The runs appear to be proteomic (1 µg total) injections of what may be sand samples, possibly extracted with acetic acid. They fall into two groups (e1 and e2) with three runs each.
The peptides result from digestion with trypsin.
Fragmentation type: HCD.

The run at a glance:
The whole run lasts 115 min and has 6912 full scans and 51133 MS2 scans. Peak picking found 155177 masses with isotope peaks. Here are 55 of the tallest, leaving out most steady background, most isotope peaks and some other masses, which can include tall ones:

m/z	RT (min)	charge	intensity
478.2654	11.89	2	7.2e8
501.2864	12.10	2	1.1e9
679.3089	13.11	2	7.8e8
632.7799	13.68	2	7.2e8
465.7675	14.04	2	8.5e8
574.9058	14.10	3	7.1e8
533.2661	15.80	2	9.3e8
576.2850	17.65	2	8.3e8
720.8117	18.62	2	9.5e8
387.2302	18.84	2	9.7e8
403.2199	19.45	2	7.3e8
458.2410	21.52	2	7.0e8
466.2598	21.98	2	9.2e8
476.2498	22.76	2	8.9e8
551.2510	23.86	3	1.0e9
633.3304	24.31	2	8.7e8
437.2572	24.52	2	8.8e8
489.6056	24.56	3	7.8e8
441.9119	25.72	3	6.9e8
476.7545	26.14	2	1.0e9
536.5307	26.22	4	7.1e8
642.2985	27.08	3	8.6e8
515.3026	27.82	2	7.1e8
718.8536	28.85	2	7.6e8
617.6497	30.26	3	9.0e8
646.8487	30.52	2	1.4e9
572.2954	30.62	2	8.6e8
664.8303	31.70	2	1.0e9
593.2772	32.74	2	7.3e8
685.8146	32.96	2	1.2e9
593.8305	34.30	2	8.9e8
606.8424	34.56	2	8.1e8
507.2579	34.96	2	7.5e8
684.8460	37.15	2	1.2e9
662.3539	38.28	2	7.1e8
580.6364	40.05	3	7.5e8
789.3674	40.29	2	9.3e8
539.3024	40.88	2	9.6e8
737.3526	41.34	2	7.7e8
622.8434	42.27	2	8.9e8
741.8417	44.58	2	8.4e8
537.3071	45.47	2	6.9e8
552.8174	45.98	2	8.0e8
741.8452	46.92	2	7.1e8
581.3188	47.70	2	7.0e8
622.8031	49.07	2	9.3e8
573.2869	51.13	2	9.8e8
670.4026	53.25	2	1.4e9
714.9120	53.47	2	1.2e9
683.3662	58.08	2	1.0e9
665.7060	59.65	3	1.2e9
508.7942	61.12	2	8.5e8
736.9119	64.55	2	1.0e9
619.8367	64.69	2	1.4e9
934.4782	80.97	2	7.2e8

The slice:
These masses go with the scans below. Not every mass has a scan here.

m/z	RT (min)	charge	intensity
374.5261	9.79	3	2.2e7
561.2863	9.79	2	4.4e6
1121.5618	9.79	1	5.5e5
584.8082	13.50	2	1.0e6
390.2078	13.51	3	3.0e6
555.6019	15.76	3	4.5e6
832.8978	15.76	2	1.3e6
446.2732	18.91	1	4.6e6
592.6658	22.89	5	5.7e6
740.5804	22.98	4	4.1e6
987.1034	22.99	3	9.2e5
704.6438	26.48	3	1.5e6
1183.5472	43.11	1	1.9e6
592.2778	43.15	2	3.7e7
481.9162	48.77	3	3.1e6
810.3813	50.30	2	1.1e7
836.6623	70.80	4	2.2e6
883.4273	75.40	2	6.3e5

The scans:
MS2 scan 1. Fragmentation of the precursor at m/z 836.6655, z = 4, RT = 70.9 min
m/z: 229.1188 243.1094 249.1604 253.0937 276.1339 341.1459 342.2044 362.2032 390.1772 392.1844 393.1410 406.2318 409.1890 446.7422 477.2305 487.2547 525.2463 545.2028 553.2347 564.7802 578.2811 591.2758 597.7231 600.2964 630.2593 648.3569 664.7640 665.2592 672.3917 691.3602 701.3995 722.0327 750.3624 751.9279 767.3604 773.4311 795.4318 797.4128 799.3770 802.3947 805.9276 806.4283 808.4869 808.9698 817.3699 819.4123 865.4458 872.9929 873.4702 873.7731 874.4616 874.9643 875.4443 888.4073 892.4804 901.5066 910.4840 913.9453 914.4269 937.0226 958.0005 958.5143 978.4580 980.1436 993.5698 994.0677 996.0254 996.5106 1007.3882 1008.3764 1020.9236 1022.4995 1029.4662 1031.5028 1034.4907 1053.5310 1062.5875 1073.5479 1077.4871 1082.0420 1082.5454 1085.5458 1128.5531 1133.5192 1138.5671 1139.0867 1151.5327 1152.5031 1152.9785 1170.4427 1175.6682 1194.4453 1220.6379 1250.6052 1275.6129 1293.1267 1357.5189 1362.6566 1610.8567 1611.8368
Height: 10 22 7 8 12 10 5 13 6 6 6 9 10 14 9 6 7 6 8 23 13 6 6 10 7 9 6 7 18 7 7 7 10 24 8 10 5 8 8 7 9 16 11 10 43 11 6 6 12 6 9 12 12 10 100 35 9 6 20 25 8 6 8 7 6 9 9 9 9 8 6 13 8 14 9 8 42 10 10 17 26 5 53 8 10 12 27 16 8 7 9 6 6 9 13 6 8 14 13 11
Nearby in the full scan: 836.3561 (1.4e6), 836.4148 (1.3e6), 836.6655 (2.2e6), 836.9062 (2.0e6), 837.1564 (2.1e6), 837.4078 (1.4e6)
Best candidate: FGQNDYIDLLGDGSVHPAQLQYHTPTWLR picked at isotope +2
Confidence: 0.60
Could also be: FGQN[+0.9840]DYIDLLGDGSVHPAQLQYHTPTWLR picked at isotope +1 (prob. 0.25)
A deamidated peptide is hard to tell from a heavier isotope of the unmodified one.
Fragment matches, assuming the first:
internal IDL	342.2044
internal DYI	392.1844
internal NDY	393.1410
y_7-H2O 2+	446.7422
b_5-NH3	545.2028
y_5	672.3917
y_6	773.4311
y_13-NH3 2+	797.4128
y_13 2+	805.9276
y_13 2+ isotope	806.4283
y_14-H2O 2+	865.4458
y_14 2+	874.4616
y_14 2+ isotope	874.9643
y_7-H2O	892.4804
y_7	910.4840
y_16-H2O 2+	958.5143
y_17 2+	996.0254
y_18 2+	1053.5310
y_8	1073.5479
y_19 2+	1082.0420
y_19 2+ isotope	1082.5454
y_20 2+	1138.5671
y_13	1610.8567

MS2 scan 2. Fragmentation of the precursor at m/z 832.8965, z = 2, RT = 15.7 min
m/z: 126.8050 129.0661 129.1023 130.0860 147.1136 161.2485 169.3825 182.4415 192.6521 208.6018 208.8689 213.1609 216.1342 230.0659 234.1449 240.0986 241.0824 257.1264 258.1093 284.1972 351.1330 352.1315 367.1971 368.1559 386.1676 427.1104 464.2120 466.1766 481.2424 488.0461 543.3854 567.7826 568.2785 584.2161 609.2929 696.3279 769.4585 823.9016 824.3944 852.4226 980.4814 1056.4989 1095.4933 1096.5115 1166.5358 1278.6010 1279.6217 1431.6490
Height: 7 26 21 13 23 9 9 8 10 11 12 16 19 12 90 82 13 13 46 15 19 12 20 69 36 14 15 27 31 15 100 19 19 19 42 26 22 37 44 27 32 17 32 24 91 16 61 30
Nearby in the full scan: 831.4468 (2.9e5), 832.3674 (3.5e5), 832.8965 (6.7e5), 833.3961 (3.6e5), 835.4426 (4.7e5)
Best candidate: EQQLADQSRPYDSK
Confidence: 0.99
Could also be: none in contention
Fragment matches:
y_1-H2O	129.1023
y_1-NH3	130.0860
y_1	147.1136
y_2-H2O	216.1342
y_2	234.1449
b_2-H2O	240.0986
b_2-NH3	241.0824
internal QQ	257.1264
b_2	258.1093
b_3-H2O	368.1559
b_3	386.1676
b_4-H2O	481.2424
b_10-H2O 2+	568.2785
y_5	609.2929
precursor-H2O 2+	823.9016
precursor-NH3 2+	824.3944
y_7	852.4226
y_8	980.4814
b_9	1056.4989
y_9	1095.4933
y_10	1166.5358
y_11	1279.6217
b_12	1431.6490

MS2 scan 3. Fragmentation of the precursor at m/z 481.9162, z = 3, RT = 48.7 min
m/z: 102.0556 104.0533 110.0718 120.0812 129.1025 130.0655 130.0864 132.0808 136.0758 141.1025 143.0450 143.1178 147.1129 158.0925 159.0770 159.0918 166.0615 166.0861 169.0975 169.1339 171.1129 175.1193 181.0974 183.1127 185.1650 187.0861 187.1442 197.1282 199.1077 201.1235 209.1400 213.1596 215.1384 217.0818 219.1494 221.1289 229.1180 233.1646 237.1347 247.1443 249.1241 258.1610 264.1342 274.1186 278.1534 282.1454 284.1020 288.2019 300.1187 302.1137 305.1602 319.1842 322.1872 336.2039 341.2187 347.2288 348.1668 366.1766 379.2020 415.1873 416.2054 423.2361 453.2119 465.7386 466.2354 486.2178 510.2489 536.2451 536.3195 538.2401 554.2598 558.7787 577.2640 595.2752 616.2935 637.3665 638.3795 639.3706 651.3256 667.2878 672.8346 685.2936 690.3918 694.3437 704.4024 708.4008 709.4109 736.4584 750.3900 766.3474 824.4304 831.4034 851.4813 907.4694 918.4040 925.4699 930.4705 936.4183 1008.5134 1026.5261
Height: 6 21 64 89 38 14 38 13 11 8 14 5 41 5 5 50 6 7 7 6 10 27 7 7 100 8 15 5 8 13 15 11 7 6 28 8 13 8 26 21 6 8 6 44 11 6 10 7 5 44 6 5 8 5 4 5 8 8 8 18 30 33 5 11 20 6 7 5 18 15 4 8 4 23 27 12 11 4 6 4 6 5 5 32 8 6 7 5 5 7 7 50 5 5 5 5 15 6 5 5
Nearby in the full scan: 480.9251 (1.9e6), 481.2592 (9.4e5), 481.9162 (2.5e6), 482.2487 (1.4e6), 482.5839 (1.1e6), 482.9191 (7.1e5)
Best candidate: VIDWVHVESTMK
Confidence: 0.99
Could also be: none in contention
Fragment matches:
imm(E)	102.0556
imm(M)	104.0533
imm(H)	110.0718
y_1-H2O	129.1025
y_1-NH3	130.0864
y_1	147.1129
imm(W)	159.0918
y_3-H2O 2+	181.0974
a_2	185.1650
b_2	213.1596
y_2	278.1534
internal VHV	336.2039
internal HVE-H2O	348.1668
internal HVE	366.1766
y_3	379.2020
y_7 2+	416.2054
internal HVES	453.2119
y_8 2+	465.7386
y_4	466.2354
internal DWVH	538.2401
y_9 2+	558.7787
y_5-H2O	577.2640
y_5	595.2752
y_10 2+	616.2935
y_11 2+	672.8346
y_6	694.3437
b_6	750.3900
y_7	831.4034
y_8	930.4705
Likely co-fragmented peptide: VFAPTTDATITFR (3+), giving y_1 175.1193, b_2 247.1443, y_2 322.1872, y_3 423.2361, y_4 536.3195, y_5 637.3665, y_6 708.4008

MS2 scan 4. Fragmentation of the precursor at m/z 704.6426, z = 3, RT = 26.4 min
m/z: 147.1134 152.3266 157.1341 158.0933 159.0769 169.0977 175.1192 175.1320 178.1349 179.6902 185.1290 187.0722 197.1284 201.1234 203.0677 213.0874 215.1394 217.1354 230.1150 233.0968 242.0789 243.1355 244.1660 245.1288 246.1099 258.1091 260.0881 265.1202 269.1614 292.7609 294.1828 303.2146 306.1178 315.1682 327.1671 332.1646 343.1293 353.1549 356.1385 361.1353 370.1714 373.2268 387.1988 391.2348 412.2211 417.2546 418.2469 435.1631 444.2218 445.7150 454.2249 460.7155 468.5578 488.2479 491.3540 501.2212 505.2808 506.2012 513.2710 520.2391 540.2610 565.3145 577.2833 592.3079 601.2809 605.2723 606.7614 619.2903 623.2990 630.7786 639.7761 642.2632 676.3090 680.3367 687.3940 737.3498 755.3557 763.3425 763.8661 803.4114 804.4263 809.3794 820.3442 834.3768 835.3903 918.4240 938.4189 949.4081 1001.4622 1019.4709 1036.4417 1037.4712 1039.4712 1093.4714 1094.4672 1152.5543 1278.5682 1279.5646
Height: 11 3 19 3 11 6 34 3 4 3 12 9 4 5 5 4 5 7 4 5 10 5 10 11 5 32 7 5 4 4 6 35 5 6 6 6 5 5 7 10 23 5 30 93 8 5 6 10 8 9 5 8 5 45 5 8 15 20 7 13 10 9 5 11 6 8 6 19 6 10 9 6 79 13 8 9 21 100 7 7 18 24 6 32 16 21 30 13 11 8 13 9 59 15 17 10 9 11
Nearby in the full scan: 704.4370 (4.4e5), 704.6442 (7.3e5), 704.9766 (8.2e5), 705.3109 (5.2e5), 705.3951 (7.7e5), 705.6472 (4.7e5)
Best candidate: LASMHSQYTGSDASGMTPDR
Confidence: 0.99
Could also be: none in contention
Fragment matches:
a_2	157.1341
y_1-NH3	158.0933
internal AS	159.0769
y_1	175.1192
b_2	185.1290
internal DA	187.0722
internal SD	203.0677
internal PD	213.0874
internal MT	233.0968
internal GSD-H2O	242.0789
a_3	244.1660
internal TGS	246.1099
internal GSD	260.0881
internal YT	265.1202
internal HSQ	353.1549
internal SMH	356.1385
internal TGSD	361.1353
y_3-NH3	370.1714
y_3	387.1988
y_4	488.2479
b_5	540.2610
y_5-H2O	601.2809
y_5	619.2903
b_12-H2O 2+	630.7786
b_12 2+	639.7761
y_6	676.3090
b_7-H2O	737.3498
b_7	755.3557
y_7	763.3425
y_8	834.3768
b_8	918.4240
y_9	949.4081
b_9-H2O	1001.4622
b_9	1019.4709
y_10	1036.4417
y_11	1093.4714
y_11 isotope	1094.4672

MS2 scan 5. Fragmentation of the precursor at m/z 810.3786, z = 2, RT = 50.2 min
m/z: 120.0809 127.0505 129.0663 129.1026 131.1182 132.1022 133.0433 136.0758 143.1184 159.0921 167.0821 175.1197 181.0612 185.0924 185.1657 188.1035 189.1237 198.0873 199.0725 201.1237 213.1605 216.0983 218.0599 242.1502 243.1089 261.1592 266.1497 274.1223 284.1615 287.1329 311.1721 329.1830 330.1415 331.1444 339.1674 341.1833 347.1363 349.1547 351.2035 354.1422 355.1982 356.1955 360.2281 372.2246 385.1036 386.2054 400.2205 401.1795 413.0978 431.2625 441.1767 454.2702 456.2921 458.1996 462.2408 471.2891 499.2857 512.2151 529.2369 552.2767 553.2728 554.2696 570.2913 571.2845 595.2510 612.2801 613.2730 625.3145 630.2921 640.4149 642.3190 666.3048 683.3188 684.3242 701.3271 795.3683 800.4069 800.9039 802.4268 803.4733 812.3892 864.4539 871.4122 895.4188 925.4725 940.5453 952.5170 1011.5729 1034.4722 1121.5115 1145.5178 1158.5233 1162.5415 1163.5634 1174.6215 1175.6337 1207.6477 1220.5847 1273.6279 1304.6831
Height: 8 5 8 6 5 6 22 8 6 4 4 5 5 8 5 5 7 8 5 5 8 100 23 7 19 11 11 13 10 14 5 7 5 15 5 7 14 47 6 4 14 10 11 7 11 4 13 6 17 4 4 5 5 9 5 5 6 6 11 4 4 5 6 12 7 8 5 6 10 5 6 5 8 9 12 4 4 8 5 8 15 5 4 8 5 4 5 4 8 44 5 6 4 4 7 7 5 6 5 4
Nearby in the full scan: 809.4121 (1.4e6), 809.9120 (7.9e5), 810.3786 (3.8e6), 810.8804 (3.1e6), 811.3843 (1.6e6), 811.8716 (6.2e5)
Best candidate: TNMPSVASQNQLC[+57.0215]GL
Confidence: 0.99
Could also be: none in contention
Fragment matches:
y_1	132.1022
imm(C(cam))	133.0433
a_2	188.1035
y_2	189.1237
b_2-H2O	198.0873
b_2-NH3	199.0725
b_2	216.0983
internal PSV-H2O	266.1497
internal PSV	284.1615
internal ASQ	287.1329
internal SQN	330.1415
y_3-H2O	331.1444
b_3	347.1363
y_3	349.1547
internal PSVA	355.1982
internal NQL	356.1955
internal VASQ	386.2054
internal ASQN	401.1795
internal SQNQ	458.1996
y_4	462.2408
internal PSVASQ	570.2913
b_6-H2O	612.2801
b_6	630.2921
b_7-H2O	683.3188
b_7	701.3271
b_11	1158.5233
y_12	1273.6279

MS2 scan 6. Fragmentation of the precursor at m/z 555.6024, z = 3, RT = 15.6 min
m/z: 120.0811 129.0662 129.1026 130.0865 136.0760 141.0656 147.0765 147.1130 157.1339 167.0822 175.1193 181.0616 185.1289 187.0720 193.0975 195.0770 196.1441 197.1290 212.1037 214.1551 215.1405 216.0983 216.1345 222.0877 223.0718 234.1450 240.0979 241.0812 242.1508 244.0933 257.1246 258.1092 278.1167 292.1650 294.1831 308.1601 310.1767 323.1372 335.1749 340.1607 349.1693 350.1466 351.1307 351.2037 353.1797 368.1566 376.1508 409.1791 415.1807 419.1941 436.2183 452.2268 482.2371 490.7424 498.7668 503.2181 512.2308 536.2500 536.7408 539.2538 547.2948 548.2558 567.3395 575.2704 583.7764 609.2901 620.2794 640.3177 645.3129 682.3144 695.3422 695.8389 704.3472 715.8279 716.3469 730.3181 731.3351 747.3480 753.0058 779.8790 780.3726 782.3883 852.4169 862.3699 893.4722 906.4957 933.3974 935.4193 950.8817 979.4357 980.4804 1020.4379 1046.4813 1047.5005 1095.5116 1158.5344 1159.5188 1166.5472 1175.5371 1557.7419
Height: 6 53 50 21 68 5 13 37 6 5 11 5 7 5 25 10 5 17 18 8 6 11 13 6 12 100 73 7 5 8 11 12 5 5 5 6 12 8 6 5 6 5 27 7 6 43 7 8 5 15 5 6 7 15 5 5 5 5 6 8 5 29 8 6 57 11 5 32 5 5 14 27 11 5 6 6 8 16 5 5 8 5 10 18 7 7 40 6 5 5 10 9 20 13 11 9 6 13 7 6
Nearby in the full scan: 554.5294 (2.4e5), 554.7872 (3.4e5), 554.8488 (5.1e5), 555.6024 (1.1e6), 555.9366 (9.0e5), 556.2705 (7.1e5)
Same neutral mass as scan 2, at another charge and at about the same time. Recurring here: that scan's b_2, y_1, y_2, y_5, y_7, y_8, y_9 and y_10.
Best candidate: EQQLADQSRPYDSK
Confidence: 0.99
Could also be: none in contention
Fragment matches:
y_1-H2O	129.1026
y_1-NH3	130.0865
imm(Y)	136.0760
y_1	147.1130
internal LA-CO	157.1339
internal LA	185.1289
internal AD	187.0720
internal QL-CO	214.1551
internal QS	216.0983
y_2-H2O	216.1345
y_2	234.1450
b_2-H2O	240.0979
b_2-NH3	241.0812
internal QL	242.1508
internal DQ	244.0933
internal QQ	257.1246
b_2	258.1092
y_3	349.1693
b_3-H2O	368.1566
internal PYD	376.1508
y_8-NH3 2+	482.2371
y_8 2+	490.7424
y_4	512.2308
y_9-H2O 2+	539.2538
y_9 2+	548.2558
y_10-NH3 2+	575.2704
y_10 2+	583.7764
y_5	609.2901
y_11 2+	640.3177
y_12-H2O 2+	695.3422
y_12-NH3 2+	695.8389
y_12 2+	704.3472
y_7	852.4169
y_8	980.4804
y_9	1095.5116
y_10	1166.5472

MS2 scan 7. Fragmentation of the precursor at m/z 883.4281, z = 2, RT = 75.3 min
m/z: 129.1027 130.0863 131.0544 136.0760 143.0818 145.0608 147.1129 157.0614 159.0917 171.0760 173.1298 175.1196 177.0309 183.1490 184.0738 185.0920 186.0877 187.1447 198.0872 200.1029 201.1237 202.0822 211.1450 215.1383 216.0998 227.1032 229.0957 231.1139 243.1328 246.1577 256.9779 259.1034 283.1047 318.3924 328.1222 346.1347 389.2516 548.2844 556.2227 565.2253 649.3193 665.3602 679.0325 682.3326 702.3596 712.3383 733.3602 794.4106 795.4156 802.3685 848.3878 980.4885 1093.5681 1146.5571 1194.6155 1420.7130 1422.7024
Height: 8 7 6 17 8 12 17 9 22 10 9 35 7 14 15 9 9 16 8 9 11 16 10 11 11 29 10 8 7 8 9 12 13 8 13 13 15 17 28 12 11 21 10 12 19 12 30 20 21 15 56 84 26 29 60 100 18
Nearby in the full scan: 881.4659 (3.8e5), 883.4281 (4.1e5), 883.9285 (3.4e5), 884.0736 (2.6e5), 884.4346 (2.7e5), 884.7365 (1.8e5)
Best candidate: GSNSPETLWEEFTLR
Confidence: 0.99
Could also be: none in contention
Fragment matches:
b_2	145.0608
imm(W)	159.0917
y_1	175.1196
internal SN-H2O	184.0738
internal SP	185.0920
internal TL-CO	187.1447
internal SN	202.0822
internal TL	215.1383
internal PE	227.1032
b_3	259.1034
b_4-H2O	328.1222
b_4	346.1347
y_3	389.2516
y_5	665.3602
y_6	794.4106
y_6 isotope	795.4156
y_7	980.4885
y_8	1093.5681
y_9	1194.6155
y_11	1420.7130

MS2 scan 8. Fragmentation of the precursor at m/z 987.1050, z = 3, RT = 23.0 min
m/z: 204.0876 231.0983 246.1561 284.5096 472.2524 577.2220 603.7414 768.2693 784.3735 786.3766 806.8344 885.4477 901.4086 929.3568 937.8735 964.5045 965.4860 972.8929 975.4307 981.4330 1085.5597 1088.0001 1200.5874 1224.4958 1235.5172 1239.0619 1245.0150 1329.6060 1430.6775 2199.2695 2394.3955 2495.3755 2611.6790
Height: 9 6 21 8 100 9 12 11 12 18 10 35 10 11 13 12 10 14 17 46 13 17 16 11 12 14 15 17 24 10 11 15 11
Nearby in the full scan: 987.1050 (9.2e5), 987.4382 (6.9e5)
Best candidate: EESHSSEHTEAPAHTEDSIVQADPEAR
Confidence: 0.90
Could also be: none in contention
Fragment matches:
a_2	231.0983
y_2	246.1561
y_4	472.2524
b_10 2+	577.2220
b_11-H2O 2+	603.7414
y_14 2+	784.3735
y_7	786.3766
b_15-H2O 2+	806.8344
y_8	885.4477
b_17 2+	937.8735
precursor-NH3 3+	981.4330
y_10	1085.5597
y_11	1200.5874
b_23-H2O 2+	1235.5172
y_23 2+	1239.0619
y_13	1430.6775

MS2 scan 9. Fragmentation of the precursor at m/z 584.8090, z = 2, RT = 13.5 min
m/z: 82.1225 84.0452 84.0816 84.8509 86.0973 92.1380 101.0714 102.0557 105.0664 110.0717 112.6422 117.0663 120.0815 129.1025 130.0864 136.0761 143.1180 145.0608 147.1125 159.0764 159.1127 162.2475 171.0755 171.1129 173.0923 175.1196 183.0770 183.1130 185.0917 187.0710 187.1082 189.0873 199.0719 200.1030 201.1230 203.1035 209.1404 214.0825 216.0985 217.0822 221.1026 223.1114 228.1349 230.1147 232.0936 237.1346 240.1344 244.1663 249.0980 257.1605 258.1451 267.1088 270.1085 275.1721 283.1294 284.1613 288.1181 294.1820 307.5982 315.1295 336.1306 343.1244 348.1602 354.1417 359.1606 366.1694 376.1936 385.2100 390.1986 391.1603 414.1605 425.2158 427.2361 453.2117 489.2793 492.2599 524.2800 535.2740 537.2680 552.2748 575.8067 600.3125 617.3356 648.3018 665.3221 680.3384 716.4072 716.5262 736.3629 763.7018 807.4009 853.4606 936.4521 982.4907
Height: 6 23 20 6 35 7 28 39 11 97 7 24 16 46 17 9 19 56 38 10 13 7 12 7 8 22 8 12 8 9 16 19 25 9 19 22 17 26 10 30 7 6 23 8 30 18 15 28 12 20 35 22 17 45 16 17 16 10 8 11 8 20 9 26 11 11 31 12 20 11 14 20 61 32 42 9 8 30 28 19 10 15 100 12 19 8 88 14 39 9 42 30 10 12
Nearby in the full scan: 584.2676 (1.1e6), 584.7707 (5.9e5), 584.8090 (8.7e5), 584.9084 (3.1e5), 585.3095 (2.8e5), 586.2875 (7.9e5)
Best candidate: VSEHVQLGGSR
Confidence: 0.99
Could also be: none in contention
Fragment matches:
imm(E-H2O)	84.0452
imm(L/I)	86.0973
imm(Q)	101.0714
imm(E)	102.0557
imm(H)	110.0717
a_2	159.1127
y_1	175.1196
b_2	187.1082
internal LGG	228.1349
internal SEH-H2O	336.1306
internal SEH	354.1417
y_4	376.1936
a_4	425.2158
y_8 2+	427.2361
b_4	453.2117
y_5	489.2793
a_5	524.2800
y_10 2+	535.2740
b_5	552.2748
precursor-H2O 2+	575.8067
y_6-NH3	600.3125
y_6	617.3356
b_6	680.3384
y_7	716.4072
y_8	853.4606
Likely co-fragmented peptide: SGSEAAQFDQK (2+), giving b_2 145.0608, y_1 147.1125, b_3 232.0936, y_2 275.1721, y_3 390.1986, y_4 537.2680, y_5 665.3221, y_6 736.3629, y_7 807.4009

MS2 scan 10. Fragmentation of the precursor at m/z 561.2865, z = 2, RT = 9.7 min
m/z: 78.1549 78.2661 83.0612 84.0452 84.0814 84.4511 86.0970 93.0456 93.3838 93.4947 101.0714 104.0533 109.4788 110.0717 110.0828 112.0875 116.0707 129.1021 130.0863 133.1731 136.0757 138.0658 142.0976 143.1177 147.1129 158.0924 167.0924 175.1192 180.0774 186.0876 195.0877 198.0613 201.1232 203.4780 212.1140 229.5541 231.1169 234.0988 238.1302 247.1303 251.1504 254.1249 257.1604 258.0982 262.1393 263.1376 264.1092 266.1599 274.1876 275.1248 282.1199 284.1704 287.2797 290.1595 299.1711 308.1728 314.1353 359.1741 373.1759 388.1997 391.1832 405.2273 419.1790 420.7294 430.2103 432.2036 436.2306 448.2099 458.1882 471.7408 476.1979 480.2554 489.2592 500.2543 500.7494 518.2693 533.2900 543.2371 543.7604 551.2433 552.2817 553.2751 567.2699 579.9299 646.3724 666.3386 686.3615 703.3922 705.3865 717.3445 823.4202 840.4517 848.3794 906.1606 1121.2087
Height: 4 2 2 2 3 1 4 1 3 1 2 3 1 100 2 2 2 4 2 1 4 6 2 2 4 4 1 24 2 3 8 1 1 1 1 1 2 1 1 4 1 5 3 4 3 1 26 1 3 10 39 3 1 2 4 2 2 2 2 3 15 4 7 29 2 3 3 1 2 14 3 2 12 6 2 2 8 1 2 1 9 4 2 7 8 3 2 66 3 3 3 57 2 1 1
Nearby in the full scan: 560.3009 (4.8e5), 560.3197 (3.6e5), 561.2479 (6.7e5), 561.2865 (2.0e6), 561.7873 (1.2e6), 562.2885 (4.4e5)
Best candidate: SGHHGIQMVR
Confidence: 0.99
Could also be: none in contention
Fragment matches:
imm(Q-NH3)	84.0452
imm(L/I)	86.0970
imm(Q)	101.0714
imm(M)	104.0533
imm(H)	110.0717
imm(R-NH3)	112.0875
y_1-NH3	158.0924
internal GH-CO	167.0924
y_1	175.1192
internal GH	195.0877
internal MV	231.1169
internal HH-CO	247.1303
a_3	254.1249
y_2-NH3	257.1604
b_3-H2O	264.1092
y_2	274.1876
internal HH	275.1248
b_3	282.1199
internal GIQ	299.1711
internal HGI	308.1728
b_7 2+	359.1741
y_3-NH3	388.1997
a_4	391.1832
y_3	405.2273
b_4	419.1790
y_7 2+	420.7294
internal GIQM	430.2103
internal HGIQ	436.2306
b_5-H2O	458.1882
b_5	476.1979
y_8 2+	489.2592
y_4	533.2900
precursor-H2O 2+	552.2817
y_5	646.3724
y_6-NH3	686.3615
y_6	703.3922
b_7	717.3445
y_7-NH3	823.4202
y_7	840.4517
b_8	848.3794

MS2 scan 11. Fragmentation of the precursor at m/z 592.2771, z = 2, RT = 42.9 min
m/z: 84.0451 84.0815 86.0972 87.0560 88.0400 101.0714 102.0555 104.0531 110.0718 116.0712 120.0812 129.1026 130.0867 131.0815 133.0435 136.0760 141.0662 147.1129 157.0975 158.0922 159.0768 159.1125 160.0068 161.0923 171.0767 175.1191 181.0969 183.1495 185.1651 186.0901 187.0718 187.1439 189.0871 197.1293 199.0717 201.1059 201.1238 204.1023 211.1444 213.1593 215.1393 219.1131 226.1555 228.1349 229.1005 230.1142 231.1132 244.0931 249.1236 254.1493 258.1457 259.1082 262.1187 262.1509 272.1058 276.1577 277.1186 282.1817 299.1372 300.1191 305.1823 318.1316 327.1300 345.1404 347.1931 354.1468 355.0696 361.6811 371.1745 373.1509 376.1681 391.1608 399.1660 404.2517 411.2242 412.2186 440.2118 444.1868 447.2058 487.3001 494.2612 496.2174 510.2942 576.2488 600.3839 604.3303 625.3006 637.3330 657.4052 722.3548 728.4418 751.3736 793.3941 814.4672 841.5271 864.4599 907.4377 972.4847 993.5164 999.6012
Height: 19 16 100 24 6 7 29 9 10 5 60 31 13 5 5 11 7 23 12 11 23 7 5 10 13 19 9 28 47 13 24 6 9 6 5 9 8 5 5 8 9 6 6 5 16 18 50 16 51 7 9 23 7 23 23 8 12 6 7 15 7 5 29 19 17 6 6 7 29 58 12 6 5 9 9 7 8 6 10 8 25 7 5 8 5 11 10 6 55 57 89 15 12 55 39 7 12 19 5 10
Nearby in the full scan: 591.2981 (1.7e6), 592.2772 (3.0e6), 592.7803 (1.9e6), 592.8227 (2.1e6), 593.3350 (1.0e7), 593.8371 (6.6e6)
Best candidate: EFNAPMFAEK
Confidence: 0.99
Could also be: none in contention
Fragment matches:
imm(E-H2O)	84.0451
imm(K-NH3)	84.0815
imm(N)	87.0560
a_1	102.0555
imm(M)	104.0531
imm(F)	120.0812
y_1-H2O	129.1026
y_1-NH3	130.0867
y_1	147.1129
a_2	249.1236
y_2-H2O	258.1457
b_2-H2O	259.1082
y_2	276.1577
b_2	277.1186
y_3	347.1931
y_6 2+	361.6811
b_3-H2O	373.1509
internal PMF	376.1681
b_3	391.1608
b_4-H2O	444.1868
internal APMF	447.2058
y_4	494.2612
internal PMFAE	576.2488
y_5	625.3006
y_6	722.3548
y_7	793.3941
y_8	907.4377

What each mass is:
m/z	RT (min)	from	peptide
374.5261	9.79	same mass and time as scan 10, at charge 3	SGHHGIQMVR
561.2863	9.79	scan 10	SGHHGIQMVR
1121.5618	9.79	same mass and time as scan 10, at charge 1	SGHHGIQMVR
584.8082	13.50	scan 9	VSEHVQLGGSR
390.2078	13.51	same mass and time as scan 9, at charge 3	VSEHVQLGGSR
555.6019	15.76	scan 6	EQQLADQSRPYDSK
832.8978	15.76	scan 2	EQQLADQSRPYDSK
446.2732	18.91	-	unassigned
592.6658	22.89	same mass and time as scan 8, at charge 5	EESHSSEHTEAPAHTEDSIVQADPEAR
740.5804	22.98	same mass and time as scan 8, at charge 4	EESHSSEHTEAPAHTEDSIVQADPEAR
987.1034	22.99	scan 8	EESHSSEHTEAPAHTEDSIVQADPEAR
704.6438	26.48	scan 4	LASMHSQYTGSDASGMTPDR
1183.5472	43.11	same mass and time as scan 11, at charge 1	EFNAPMFAEK
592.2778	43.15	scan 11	EFNAPMFAEK
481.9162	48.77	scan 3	VIDWVHVESTMK
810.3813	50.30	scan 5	TNMPSVASQNQLC[+57.0215]GL
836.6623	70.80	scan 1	FGQNDYIDLLGDGSVHPAQLQYHTPTWLR picked at isotope +2 (uncertain)
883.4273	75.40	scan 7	GSNSPETLWEEFTLR